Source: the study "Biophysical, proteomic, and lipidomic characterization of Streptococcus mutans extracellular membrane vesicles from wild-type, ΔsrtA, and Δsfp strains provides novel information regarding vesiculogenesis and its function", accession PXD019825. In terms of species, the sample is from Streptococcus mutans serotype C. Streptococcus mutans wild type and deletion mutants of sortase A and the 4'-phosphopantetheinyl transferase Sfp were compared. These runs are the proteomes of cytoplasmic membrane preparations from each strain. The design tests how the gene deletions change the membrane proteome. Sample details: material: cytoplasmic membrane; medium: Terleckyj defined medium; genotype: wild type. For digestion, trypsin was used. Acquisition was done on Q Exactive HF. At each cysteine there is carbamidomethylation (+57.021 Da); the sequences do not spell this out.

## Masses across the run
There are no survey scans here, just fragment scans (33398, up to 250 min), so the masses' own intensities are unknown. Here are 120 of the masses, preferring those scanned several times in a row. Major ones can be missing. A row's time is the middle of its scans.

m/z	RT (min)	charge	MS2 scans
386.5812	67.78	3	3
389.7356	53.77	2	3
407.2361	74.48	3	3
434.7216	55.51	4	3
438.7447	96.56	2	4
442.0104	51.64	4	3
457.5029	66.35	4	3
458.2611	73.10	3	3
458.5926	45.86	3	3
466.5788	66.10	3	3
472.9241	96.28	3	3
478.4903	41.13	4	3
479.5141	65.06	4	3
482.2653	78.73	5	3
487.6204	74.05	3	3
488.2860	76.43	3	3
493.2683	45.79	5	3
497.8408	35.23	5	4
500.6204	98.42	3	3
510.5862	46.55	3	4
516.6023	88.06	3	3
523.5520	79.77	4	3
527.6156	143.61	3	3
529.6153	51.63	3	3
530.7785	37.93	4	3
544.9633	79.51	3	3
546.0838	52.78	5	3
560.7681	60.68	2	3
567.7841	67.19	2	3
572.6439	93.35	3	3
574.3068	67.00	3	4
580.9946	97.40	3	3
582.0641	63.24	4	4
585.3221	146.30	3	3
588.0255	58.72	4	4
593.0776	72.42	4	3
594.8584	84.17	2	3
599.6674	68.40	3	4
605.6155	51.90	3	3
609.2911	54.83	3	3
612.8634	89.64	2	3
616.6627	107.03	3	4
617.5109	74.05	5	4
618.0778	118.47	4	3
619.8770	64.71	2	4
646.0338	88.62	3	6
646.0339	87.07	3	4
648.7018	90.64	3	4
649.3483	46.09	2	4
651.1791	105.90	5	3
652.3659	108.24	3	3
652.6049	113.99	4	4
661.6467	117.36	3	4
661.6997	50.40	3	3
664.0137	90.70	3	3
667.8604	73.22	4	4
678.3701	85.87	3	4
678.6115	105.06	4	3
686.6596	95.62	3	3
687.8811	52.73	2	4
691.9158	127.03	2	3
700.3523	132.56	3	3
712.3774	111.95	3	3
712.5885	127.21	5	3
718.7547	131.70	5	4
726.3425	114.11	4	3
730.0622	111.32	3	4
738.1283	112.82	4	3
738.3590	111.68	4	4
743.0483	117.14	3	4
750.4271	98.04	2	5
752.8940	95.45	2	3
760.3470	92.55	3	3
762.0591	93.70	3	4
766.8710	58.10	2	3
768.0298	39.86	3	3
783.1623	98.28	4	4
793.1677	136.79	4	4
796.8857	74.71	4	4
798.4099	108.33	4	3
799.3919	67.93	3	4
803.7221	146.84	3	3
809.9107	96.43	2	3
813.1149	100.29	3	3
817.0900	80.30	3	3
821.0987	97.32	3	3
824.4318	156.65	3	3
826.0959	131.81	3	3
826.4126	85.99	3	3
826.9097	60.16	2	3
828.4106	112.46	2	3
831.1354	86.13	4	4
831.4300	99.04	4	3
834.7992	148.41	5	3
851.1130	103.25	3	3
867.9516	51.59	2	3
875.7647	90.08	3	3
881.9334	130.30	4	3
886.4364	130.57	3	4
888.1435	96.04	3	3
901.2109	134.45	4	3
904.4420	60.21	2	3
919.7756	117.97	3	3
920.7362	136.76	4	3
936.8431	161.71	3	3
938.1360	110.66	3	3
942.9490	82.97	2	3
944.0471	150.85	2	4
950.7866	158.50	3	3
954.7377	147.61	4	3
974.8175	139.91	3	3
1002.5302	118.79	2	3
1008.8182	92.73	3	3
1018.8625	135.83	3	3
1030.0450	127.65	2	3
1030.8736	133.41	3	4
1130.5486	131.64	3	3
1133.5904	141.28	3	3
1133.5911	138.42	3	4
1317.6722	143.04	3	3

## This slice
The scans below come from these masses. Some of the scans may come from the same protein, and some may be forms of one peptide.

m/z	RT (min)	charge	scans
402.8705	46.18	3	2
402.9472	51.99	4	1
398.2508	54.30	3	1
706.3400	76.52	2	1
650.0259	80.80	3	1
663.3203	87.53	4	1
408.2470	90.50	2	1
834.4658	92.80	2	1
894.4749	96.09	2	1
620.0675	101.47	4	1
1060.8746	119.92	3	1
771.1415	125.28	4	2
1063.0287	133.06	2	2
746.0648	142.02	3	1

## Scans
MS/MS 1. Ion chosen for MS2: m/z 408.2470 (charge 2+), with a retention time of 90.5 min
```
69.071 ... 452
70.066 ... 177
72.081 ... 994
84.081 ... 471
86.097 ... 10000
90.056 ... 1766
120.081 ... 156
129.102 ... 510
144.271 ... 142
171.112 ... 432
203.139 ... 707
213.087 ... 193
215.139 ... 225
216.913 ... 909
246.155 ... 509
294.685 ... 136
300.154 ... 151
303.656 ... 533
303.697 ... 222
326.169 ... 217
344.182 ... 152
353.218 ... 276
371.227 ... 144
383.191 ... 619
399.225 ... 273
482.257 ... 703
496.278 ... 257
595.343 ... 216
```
Ranked matches:
1) VGLETLIA, probability 90%
Annotated peaks: y1 90.056, y2 203.139, b4 399.225, b5-18 482.257, b6-18 595.343, a2 129.102, a4 371.227, GL internal 171.112, TL internal 215.139, GLE internal 300.154, LET-18 internal 326.169, LET internal 344.182, imm. V 72.081, imm. L/I 86.097

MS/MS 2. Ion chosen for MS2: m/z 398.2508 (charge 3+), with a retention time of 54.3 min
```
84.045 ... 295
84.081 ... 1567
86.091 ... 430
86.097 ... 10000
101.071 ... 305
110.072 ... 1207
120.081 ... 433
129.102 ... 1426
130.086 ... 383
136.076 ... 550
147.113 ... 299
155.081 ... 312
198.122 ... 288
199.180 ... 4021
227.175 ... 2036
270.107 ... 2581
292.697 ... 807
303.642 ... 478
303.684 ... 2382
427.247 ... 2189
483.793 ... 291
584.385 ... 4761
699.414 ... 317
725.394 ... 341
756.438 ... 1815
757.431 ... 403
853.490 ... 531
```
Ranked matches:
1) ILLPGDPLRAK, probability 99%
Annotated peaks: y1 147.113, y5 584.385, y5^2 292.697, y6 699.414, y7 756.438, y8 853.490, y8^2 427.247, y9^2 483.793, b2 227.175, y1-18 129.102, y1-17 130.086, a2 199.180, PG internal 155.081, PGD internal 270.107, imm. K-17 84.081, imm. L/I 86.097

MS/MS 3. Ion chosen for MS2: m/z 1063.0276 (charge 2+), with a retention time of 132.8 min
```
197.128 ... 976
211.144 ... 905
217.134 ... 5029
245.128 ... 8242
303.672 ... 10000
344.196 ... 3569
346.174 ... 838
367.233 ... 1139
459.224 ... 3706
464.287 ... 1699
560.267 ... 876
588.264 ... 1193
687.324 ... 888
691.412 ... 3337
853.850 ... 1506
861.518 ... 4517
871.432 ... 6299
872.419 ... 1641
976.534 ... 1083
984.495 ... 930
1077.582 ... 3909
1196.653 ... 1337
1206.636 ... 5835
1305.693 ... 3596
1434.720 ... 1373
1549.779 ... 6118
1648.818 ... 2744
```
Ranked matches:
1) MTPFVDEVETDGLGGLFGIK, probability 99%
Annotated peaks: y4 464.287, y7 691.412, y9 861.518, y10 976.534, y11 1077.582, y12 1206.636, y13 1305.693, y14 1434.720, y15 1549.779, y16 1648.818, PF-28 internal 217.134, PF internal 245.128, PFV internal 344.196, TPF internal 346.174, PFVD internal 459.224, PFVDE internal 588.264

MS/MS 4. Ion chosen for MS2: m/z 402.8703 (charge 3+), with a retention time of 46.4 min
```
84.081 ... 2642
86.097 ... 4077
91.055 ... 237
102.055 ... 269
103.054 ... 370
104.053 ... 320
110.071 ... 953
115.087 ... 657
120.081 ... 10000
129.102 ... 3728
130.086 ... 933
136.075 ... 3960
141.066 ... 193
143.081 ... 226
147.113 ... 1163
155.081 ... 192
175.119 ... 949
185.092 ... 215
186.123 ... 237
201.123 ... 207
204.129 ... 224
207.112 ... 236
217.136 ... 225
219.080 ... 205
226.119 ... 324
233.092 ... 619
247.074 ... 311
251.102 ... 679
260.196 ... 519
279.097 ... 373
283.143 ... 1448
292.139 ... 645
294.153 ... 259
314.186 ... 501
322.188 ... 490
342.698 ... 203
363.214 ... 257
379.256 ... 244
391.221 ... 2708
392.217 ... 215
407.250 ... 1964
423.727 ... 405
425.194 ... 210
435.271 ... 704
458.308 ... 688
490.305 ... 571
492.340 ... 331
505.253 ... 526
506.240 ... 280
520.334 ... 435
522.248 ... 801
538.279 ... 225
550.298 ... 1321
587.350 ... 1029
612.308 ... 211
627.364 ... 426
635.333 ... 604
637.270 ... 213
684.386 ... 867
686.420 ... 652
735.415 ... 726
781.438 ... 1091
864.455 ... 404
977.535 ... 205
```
Ranked matches:
1) FYDPGHVMLK, probability 99%
Annotated peaks: y1 147.113, y2 260.196, y4 490.305, y5 627.364, y5^2 314.186, y6 684.386, y6^2 342.698, y7 781.438, y7^2 391.221, y1-18 129.102, y1-17 130.086, a2 283.143, PG internal 155.081, YD-28 internal 251.102, YD internal 279.097, PGH internal 292.139, GHV internal 294.153, GHVM internal 425.194, PGHVM internal 522.248, PGHVML internal 635.333, imm. K-17 84.081, imm. L/I 86.097, imm. M 104.053, imm. H 110.071, imm. F 120.081, imm. Y 136.075

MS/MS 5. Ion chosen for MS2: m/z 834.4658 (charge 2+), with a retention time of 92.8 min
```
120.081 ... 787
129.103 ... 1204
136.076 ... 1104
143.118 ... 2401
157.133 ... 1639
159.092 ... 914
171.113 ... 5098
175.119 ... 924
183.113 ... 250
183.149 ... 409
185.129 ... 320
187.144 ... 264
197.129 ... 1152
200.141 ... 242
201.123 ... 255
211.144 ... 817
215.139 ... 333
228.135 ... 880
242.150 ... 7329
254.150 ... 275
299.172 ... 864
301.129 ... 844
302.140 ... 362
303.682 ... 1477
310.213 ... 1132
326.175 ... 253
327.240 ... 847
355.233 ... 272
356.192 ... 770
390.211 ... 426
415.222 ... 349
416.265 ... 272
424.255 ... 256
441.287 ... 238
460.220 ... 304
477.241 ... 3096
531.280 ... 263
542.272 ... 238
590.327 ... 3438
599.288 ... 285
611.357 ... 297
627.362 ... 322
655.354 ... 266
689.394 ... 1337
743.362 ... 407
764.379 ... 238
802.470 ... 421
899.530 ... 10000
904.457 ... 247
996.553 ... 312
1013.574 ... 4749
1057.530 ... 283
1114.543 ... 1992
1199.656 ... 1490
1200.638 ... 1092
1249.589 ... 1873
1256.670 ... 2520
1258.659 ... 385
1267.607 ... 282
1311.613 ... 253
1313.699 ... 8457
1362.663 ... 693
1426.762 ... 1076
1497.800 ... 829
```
Ranked matches:
1) AVAIGGWNPLVISSQR, probability 99%
Annotated peaks: y1 175.119, y3 390.211, y4 477.241, y5 590.327, y6 689.394, y7 802.470, y8 899.530, y9 1013.574, y10 1199.656, y11 1256.670, y12 1313.699, y13 1426.762, y14 1497.800, b2 171.113, b3 242.150, b4 355.233, b7 655.354, y4-17 460.220, y9-17 996.553, a2 143.118, a4 327.240, a7 627.362, AI-28 internal 157.133, IS-18 internal 183.113, PL-28 internal 183.149, AI internal 185.129, IS internal 201.123, PL internal 211.144, IGG internal 228.135, AIGG internal 299.172, WN internal 301.129, PLV internal 310.213, NPLV internal 424.255, imm. W 159.092

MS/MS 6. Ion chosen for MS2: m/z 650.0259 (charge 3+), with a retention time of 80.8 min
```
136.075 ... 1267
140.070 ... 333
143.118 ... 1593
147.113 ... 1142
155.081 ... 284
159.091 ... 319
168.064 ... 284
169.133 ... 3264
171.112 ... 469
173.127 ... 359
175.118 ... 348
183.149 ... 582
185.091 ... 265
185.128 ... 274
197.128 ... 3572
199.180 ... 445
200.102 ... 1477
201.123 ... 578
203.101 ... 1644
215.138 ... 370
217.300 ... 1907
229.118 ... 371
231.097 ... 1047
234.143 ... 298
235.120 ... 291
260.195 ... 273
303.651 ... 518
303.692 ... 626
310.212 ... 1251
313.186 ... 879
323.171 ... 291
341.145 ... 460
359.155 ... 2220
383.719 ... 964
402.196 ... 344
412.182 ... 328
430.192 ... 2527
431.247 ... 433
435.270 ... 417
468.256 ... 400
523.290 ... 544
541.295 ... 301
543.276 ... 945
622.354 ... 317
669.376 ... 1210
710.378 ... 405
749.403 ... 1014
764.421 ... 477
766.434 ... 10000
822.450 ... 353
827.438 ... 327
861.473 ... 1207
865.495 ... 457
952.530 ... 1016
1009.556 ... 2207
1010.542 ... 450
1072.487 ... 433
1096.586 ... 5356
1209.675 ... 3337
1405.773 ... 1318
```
Ranked matches:
1) TEQAIPVISGSVPPHFLR, probability 99%
Annotated peaks: y1 175.118, y3 435.270, y5 669.376, y6 766.434, y6^2 383.719, y7 865.495, y8 952.530, y9 1009.556, y10 1096.586, y11 1209.675, b2 231.097, b3 359.155, b4 430.192, b5 543.276, y6-17 749.403, y8-17^2 468.256, b3-18 341.145, b4-18 412.182, a2 203.101, a4 402.196, PV-28 internal 169.133, IS-28 internal 173.127, AI internal 185.128, PV internal 197.128, QA internal 200.102, IS internal 201.123, PH internal 235.120, IPV internal 310.212, QAI internal 313.186, PVISGS internal 541.295

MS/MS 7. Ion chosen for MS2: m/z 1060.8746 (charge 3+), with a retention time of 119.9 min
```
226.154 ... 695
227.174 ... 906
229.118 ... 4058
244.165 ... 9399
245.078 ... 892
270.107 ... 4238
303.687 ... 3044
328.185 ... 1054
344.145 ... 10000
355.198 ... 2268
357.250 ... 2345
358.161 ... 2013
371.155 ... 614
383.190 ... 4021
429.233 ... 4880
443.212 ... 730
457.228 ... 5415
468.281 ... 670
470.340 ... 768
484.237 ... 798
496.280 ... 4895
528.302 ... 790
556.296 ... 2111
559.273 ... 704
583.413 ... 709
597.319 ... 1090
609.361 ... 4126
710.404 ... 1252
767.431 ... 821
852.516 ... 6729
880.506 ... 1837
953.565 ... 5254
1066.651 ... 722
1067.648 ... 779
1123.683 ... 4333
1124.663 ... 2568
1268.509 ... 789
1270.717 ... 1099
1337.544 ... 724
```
Ranked matches:
1) VEDIVFDGGFADKTEAESFGITPGDIIIPK, probability 90%
Annotated peaks: y2 244.165, y3 357.250, y5 583.413, y8 852.516, y9 953.565, y10 1066.651, b2 229.118, b3 344.145, b4 457.228, b5 556.296, y2-18 226.154, y9-18^2 468.281, a4 429.233, a5 528.302, II internal 227.174, ED internal 245.078, PGD internal 270.107, DIV internal 328.185, EDI internal 358.161, TPGD internal 371.155, PGDI internal 383.190, PGDIII internal 609.361, y10 M+1 1067.648

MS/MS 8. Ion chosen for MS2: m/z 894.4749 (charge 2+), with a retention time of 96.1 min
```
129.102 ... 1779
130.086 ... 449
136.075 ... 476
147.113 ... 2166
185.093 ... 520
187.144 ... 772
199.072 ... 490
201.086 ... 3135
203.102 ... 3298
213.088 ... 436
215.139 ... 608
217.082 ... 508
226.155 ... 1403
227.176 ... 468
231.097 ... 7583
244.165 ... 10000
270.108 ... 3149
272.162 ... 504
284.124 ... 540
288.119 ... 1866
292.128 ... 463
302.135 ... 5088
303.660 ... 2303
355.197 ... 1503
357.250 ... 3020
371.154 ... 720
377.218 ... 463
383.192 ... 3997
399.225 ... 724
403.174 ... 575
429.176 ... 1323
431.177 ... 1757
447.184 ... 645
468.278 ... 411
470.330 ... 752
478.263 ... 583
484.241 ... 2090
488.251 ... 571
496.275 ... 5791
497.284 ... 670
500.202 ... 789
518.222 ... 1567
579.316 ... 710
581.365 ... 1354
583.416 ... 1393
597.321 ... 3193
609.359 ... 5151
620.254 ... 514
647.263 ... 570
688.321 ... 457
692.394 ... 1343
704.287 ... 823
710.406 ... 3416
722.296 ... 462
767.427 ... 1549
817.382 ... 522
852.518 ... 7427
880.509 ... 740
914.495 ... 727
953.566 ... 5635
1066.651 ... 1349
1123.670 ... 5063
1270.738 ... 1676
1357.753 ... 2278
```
Compared with scan 7, the neutral mass is about 1392.67 Da lighter. Recurring here: that scan's y2, y3, y5, y8, y9 and y10.
Ranked matches:
1) TEAESFGITPGDIIIPK, probability 99%
Annotated peaks: y1 147.113, y2 244.165, y3 357.250, y4 470.330, y5 583.416, y8 852.518, y9 953.566, y10 1066.651, y11 1123.670, y12 1270.738, b2 231.097, b3 302.135, b4 431.177, b7 722.296, y1-18 129.102, y1-17 130.086, y2-18 226.155, y9-18^2 468.278, b2-18 213.088, b3-18 284.124, b5-18 500.202, b6-18 647.263, b7-18 704.287, a2 203.102, IT-28 internal 187.144, ES-18 internal 199.072, EA internal 201.086, IT internal 215.139, ES internal 217.082, II internal 227.176, PGD internal 270.108, GIT internal 272.162, AES internal 288.119, SFG internal 292.128, TPGD internal 371.154, PGDI internal 383.192, GDII internal 399.225, PGDII internal 496.275, PGDIII internal 609.359

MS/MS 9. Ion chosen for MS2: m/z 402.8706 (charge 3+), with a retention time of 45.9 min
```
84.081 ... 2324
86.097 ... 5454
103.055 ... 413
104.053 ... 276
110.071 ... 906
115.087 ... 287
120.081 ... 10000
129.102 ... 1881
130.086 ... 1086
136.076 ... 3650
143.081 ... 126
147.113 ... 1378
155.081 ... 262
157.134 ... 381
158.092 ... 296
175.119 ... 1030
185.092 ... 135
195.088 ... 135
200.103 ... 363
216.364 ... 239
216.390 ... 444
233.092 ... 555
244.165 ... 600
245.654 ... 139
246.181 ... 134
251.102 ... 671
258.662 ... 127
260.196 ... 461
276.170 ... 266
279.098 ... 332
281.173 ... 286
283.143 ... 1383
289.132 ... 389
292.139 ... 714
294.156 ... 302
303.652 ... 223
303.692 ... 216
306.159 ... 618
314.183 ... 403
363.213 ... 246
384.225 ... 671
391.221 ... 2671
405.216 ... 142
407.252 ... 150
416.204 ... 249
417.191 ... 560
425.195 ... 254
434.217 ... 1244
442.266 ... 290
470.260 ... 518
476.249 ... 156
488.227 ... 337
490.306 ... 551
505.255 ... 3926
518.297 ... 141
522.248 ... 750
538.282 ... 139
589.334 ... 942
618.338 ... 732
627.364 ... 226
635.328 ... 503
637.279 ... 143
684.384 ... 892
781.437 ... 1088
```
The same precursor as scan 4. The peaks in common include scan 4's y1, y2, y4, y5, y5^2, y6, y7 and y7^2.
Ranked matches:
1) FYDPGHVMLK, probability 99%
Annotated peaks: y1 147.113, y2 260.196, y4 490.306, y4^2 245.654, y5 627.364, y5^2 314.183, y6 684.384, y7 781.437, y7^2 391.221, y1-18 129.102, y1-17 130.086, a2 283.143, PG internal 155.081, GH internal 195.088, YD-28 internal 251.102, YD internal 279.098, PGH internal 292.139, GHV internal 294.156, GHVM internal 425.195, PGHVM internal 522.248, PGHVML internal 635.328, imm. K-17 84.081, imm. L/I 86.097, imm. M 104.053, imm. H 110.071, imm. F 120.081, imm. Y 136.076
Likely co-fragmented peptide: FKELAIAQMR (3+, m/z 402.89): y1 175.119, b2 276.170, y2 306.159, b3 405.216, y3 434.217, y4 505.255, b4 518.297, b5 589.334, y5 618.338

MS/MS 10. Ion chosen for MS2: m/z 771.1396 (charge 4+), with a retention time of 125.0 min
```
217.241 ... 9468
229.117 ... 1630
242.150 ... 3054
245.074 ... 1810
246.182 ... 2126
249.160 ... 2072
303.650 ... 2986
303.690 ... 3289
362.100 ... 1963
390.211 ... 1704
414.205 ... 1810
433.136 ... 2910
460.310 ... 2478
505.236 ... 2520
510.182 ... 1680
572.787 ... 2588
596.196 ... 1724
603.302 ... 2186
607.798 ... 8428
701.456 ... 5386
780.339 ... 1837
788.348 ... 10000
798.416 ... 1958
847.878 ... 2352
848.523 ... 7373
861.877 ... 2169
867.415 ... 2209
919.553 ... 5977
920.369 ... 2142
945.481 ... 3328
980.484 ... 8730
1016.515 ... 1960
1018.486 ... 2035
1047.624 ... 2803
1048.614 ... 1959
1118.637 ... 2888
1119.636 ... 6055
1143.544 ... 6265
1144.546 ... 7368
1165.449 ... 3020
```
Ranked matches:
1) YIHSHQTLYAMDDFLQAQAFLQTIVK, probability 99%
Annotated peaks: y2 246.182, y4 460.310, y6 701.456, y7 848.523, y8 919.553, y9 1047.624, y10 1118.637, b3 414.205, b7 867.415, b8 980.484, b9 1143.544, b10^2 607.798, b13^2 788.348, b14^2 861.877, a2 249.160, LQ internal 242.150, MDD internal 362.100, AMDD internal 433.136, b9 M+1 1144.546

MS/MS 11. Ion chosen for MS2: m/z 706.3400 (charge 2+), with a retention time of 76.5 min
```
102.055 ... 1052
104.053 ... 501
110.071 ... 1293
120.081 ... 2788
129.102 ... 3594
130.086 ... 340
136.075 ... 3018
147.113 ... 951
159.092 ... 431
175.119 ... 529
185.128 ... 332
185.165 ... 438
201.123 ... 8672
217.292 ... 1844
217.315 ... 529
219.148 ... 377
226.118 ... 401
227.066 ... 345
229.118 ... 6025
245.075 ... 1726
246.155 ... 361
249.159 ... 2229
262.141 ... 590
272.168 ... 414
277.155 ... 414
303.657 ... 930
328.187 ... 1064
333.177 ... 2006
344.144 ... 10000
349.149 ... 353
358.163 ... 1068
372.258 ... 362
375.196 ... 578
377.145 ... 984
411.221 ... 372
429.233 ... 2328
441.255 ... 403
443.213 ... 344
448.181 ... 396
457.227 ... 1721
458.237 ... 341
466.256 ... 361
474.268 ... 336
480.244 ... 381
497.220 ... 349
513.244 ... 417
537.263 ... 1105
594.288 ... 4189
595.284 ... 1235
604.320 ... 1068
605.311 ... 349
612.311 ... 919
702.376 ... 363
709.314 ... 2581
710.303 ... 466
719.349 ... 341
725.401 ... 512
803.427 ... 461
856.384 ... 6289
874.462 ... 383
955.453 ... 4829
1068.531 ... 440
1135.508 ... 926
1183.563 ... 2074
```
Compared with scan 7, this peptide measures about 1768.94 Da lighter. The peaks in common include that scan's b2, b3 and b4.
Ranked matches:
1) VEDIVFDGGFADK, probability 99%
Annotated peaks: y1 147.113, y2 262.141, y3 333.177, y4 480.244, y5 537.263, y6 594.288, y7 709.314, y8 856.384, y9 955.453, y10 1068.531, y11 1183.563, b2 229.118, b3 344.144, b4 457.227, y1-18 129.102, y1-17 130.086, a2 201.123, a4 429.233, ED-18 internal 227.066, ED internal 245.075, DIV internal 328.187, EDI internal 358.163, FDGG internal 377.145, imm. E 102.055, imm. F 120.081

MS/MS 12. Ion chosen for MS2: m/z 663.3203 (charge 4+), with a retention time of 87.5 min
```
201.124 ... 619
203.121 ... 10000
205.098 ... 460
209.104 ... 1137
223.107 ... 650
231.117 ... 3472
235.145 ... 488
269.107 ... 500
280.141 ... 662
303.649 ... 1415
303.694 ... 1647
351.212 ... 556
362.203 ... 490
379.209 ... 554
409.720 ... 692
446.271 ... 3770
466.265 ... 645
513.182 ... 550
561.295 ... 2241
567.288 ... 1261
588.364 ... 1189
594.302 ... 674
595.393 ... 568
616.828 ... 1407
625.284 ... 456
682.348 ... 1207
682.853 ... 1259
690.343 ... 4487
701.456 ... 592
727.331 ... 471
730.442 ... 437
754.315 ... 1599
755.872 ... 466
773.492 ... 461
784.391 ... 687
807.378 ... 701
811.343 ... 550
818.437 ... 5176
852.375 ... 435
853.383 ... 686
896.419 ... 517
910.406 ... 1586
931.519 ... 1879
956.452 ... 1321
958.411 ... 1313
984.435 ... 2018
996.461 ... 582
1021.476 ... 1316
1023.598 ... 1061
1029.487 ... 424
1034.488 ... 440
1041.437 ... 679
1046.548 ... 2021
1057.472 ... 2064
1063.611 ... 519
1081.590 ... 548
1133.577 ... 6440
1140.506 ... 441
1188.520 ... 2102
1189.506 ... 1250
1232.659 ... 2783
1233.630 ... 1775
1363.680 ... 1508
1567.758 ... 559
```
Ranked matches:
1) VMVAAHMDEVGFMVSDIKEDGTLR, probability 99%
Annotated peaks: y4 446.271, y5 561.295, y6 690.343, y7 818.437, y7^2 409.720, y8 931.519, y8^2 466.265, y9 1046.548, y10 1133.577, y10^2 567.288, y11 1232.659, y11^2 616.828, y12 1363.680, y12^2 682.348, y13^2 755.872, y14 1567.758, y14^2 784.391, y18^2 1021.476, y22^3 807.378, b2 231.117, b9 984.435, b11 1140.506, a2 203.121, GF internal 205.098, AH internal 209.104, HM internal 269.107, AAH internal 280.141, VAAH internal 379.209, y12^2 M+1 682.853

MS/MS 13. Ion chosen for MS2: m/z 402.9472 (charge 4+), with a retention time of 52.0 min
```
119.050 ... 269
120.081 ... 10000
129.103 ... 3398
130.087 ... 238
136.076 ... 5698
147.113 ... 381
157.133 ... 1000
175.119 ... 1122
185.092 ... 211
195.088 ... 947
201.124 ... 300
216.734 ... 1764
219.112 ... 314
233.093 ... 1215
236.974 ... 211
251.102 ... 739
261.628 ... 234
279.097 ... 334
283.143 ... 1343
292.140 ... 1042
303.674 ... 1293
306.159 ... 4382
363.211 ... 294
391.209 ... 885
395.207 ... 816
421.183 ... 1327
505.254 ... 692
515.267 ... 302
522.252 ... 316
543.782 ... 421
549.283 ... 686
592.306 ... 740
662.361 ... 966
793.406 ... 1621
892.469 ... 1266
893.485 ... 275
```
Relative to scan 9, the neutral mass is about 402.17 Da heavier. Shifted by that mass, divided by the ion's charge: that scan's y1 to 549.283 (y4 here), y2 to 662.361 (y5 here), y4 to 892.469 (y7 here), y5^2 to 515.267 (y8^2 here), y7^2 to 592.306 (y10^2 here).
Ranked matches:
1) FYDPGHVMLKDMR, probability 99%
Annotated peaks: y1 175.119, y2 306.159, y3 421.183, y4 549.283, y5 662.361, y6 793.406, y7 892.469, y8^2 515.267, y9^2 543.782, y10^2 592.306, y10^3 395.207, a2 283.143, GH internal 195.088, YD-28 internal 251.102, YD internal 279.097, PGH internal 292.140, PGHV internal 391.209, PGHVM internal 522.252, imm. F 120.081, imm. Y 136.076

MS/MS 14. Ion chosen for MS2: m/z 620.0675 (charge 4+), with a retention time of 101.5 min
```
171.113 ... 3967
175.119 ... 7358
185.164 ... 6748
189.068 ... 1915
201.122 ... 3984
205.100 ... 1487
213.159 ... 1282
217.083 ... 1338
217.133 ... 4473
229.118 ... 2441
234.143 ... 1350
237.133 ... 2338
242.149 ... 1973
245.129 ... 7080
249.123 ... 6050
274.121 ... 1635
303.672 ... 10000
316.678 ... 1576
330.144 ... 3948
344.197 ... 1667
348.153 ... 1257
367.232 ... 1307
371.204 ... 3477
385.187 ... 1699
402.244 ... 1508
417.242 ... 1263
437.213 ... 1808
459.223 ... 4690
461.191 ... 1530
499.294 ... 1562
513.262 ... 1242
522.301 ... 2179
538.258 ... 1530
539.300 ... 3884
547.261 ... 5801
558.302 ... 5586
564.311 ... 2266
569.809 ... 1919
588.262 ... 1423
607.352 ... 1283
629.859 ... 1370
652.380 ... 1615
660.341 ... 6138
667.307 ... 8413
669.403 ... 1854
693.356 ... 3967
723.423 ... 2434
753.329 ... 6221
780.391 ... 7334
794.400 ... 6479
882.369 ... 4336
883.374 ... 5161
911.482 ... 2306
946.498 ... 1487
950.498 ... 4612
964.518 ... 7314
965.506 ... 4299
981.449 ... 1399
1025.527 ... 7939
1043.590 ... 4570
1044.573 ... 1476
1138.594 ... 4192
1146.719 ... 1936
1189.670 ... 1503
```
Ranked matches:
1) MTPFVDEVETDGLGGLFGIKHSK, probability 90%
Annotated peaks: y2 234.143, y3 371.204, y4 499.294, y6 669.403, y10 1043.590, y10^2 522.301, y12^2 607.352, b3 330.144, y6-17 652.380, a2 205.100

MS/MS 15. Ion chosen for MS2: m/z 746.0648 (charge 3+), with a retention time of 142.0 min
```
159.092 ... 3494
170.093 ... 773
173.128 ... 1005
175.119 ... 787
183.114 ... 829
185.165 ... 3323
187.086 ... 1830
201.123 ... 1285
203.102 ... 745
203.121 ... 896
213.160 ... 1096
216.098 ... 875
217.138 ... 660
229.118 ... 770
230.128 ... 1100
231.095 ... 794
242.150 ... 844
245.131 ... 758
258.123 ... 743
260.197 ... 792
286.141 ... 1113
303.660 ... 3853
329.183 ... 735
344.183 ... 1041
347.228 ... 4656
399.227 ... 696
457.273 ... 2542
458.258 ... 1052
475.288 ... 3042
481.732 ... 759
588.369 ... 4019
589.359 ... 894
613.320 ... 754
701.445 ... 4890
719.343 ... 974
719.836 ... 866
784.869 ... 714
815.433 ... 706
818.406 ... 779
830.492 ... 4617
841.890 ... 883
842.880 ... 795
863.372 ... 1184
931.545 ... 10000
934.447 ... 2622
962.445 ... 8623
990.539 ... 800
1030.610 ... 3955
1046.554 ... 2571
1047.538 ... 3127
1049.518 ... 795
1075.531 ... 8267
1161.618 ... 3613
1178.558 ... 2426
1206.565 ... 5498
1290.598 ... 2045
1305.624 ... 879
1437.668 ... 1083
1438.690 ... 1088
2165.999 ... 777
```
Ranked matches:
1) AWDNRYGVLMVTELLQSLK, probability 99%
Annotated peaks: y2 260.197, y3 347.228, y4 475.288, y5 588.369, y6 701.445, y7 830.492, y8 931.545, y9 1030.610, b2 258.123, b7 863.372, b8 962.445, b8^2 481.732, b9 1075.531, b10 1206.565, b11 1305.624, y4-18 457.273, y4-17 458.258, a2 230.128, a8 934.447, a9 1047.538, VT-28 internal 173.128, VT-18 internal 183.114, VL-28 internal 185.165, VT internal 201.123, TE-28 internal 203.102, VL internal 213.160, QS internal 216.098, LM-28 internal 217.138, TE internal 231.095, LQ internal 242.150, LM internal 245.131, LQS internal 329.183, TEL internal 344.183, imm. W 159.092

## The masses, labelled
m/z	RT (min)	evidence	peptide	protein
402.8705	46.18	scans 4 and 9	FYDPGHVMLK	pepA
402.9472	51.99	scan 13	FYDPGHVMLKDMR	pepA
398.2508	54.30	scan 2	ILLPGDPLRAK	deoD
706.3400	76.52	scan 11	VEDIVFDGGFADK	pepA
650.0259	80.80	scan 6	TEQAIPVISGSVPPHFLR	pepA
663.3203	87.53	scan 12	VMVAAHMDEVGFMVSDIKEDGTLR	pepA
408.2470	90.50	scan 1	VGLETLIA	deoD
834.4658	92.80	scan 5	AVAIGGWNPLVISSQR	pepA
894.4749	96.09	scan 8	TEAESFGITPGDIIIPK	pepA
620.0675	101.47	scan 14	MTPFVDEVETDGLGGLFGIKHSK	pepA
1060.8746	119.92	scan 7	VEDIVFDGGFADKTEAESFGITPGDIIIPK	pepA
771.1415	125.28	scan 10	YIHSHQTLYAMDDFLQAQAFLQTIVK	pepA
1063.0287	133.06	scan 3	MTPFVDEVETDGLGGLFGIK	pepA
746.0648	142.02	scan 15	AWDNRYGVLMVTELLQSLK	pepA

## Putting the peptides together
- Scans 1 and 2: 2 peptides of Purine nucleoside phosphorylase DeoD-type (deoD, A0AAX1K441). These scans cover residues 16-26 and 227-234 of its 234 residues.
- Scans 3, 4, 5, 6, 7, 8, 9, 10, 11, 12, 13, 14 and 15: 12 peptides of Glutamyl aminopeptidase (pepA, A0AAX1K2Q9). These scans cover residues 32-54, 61-100, 107-124, 135-164, 180-198, 259-271 and 317-342 of its 355 residues.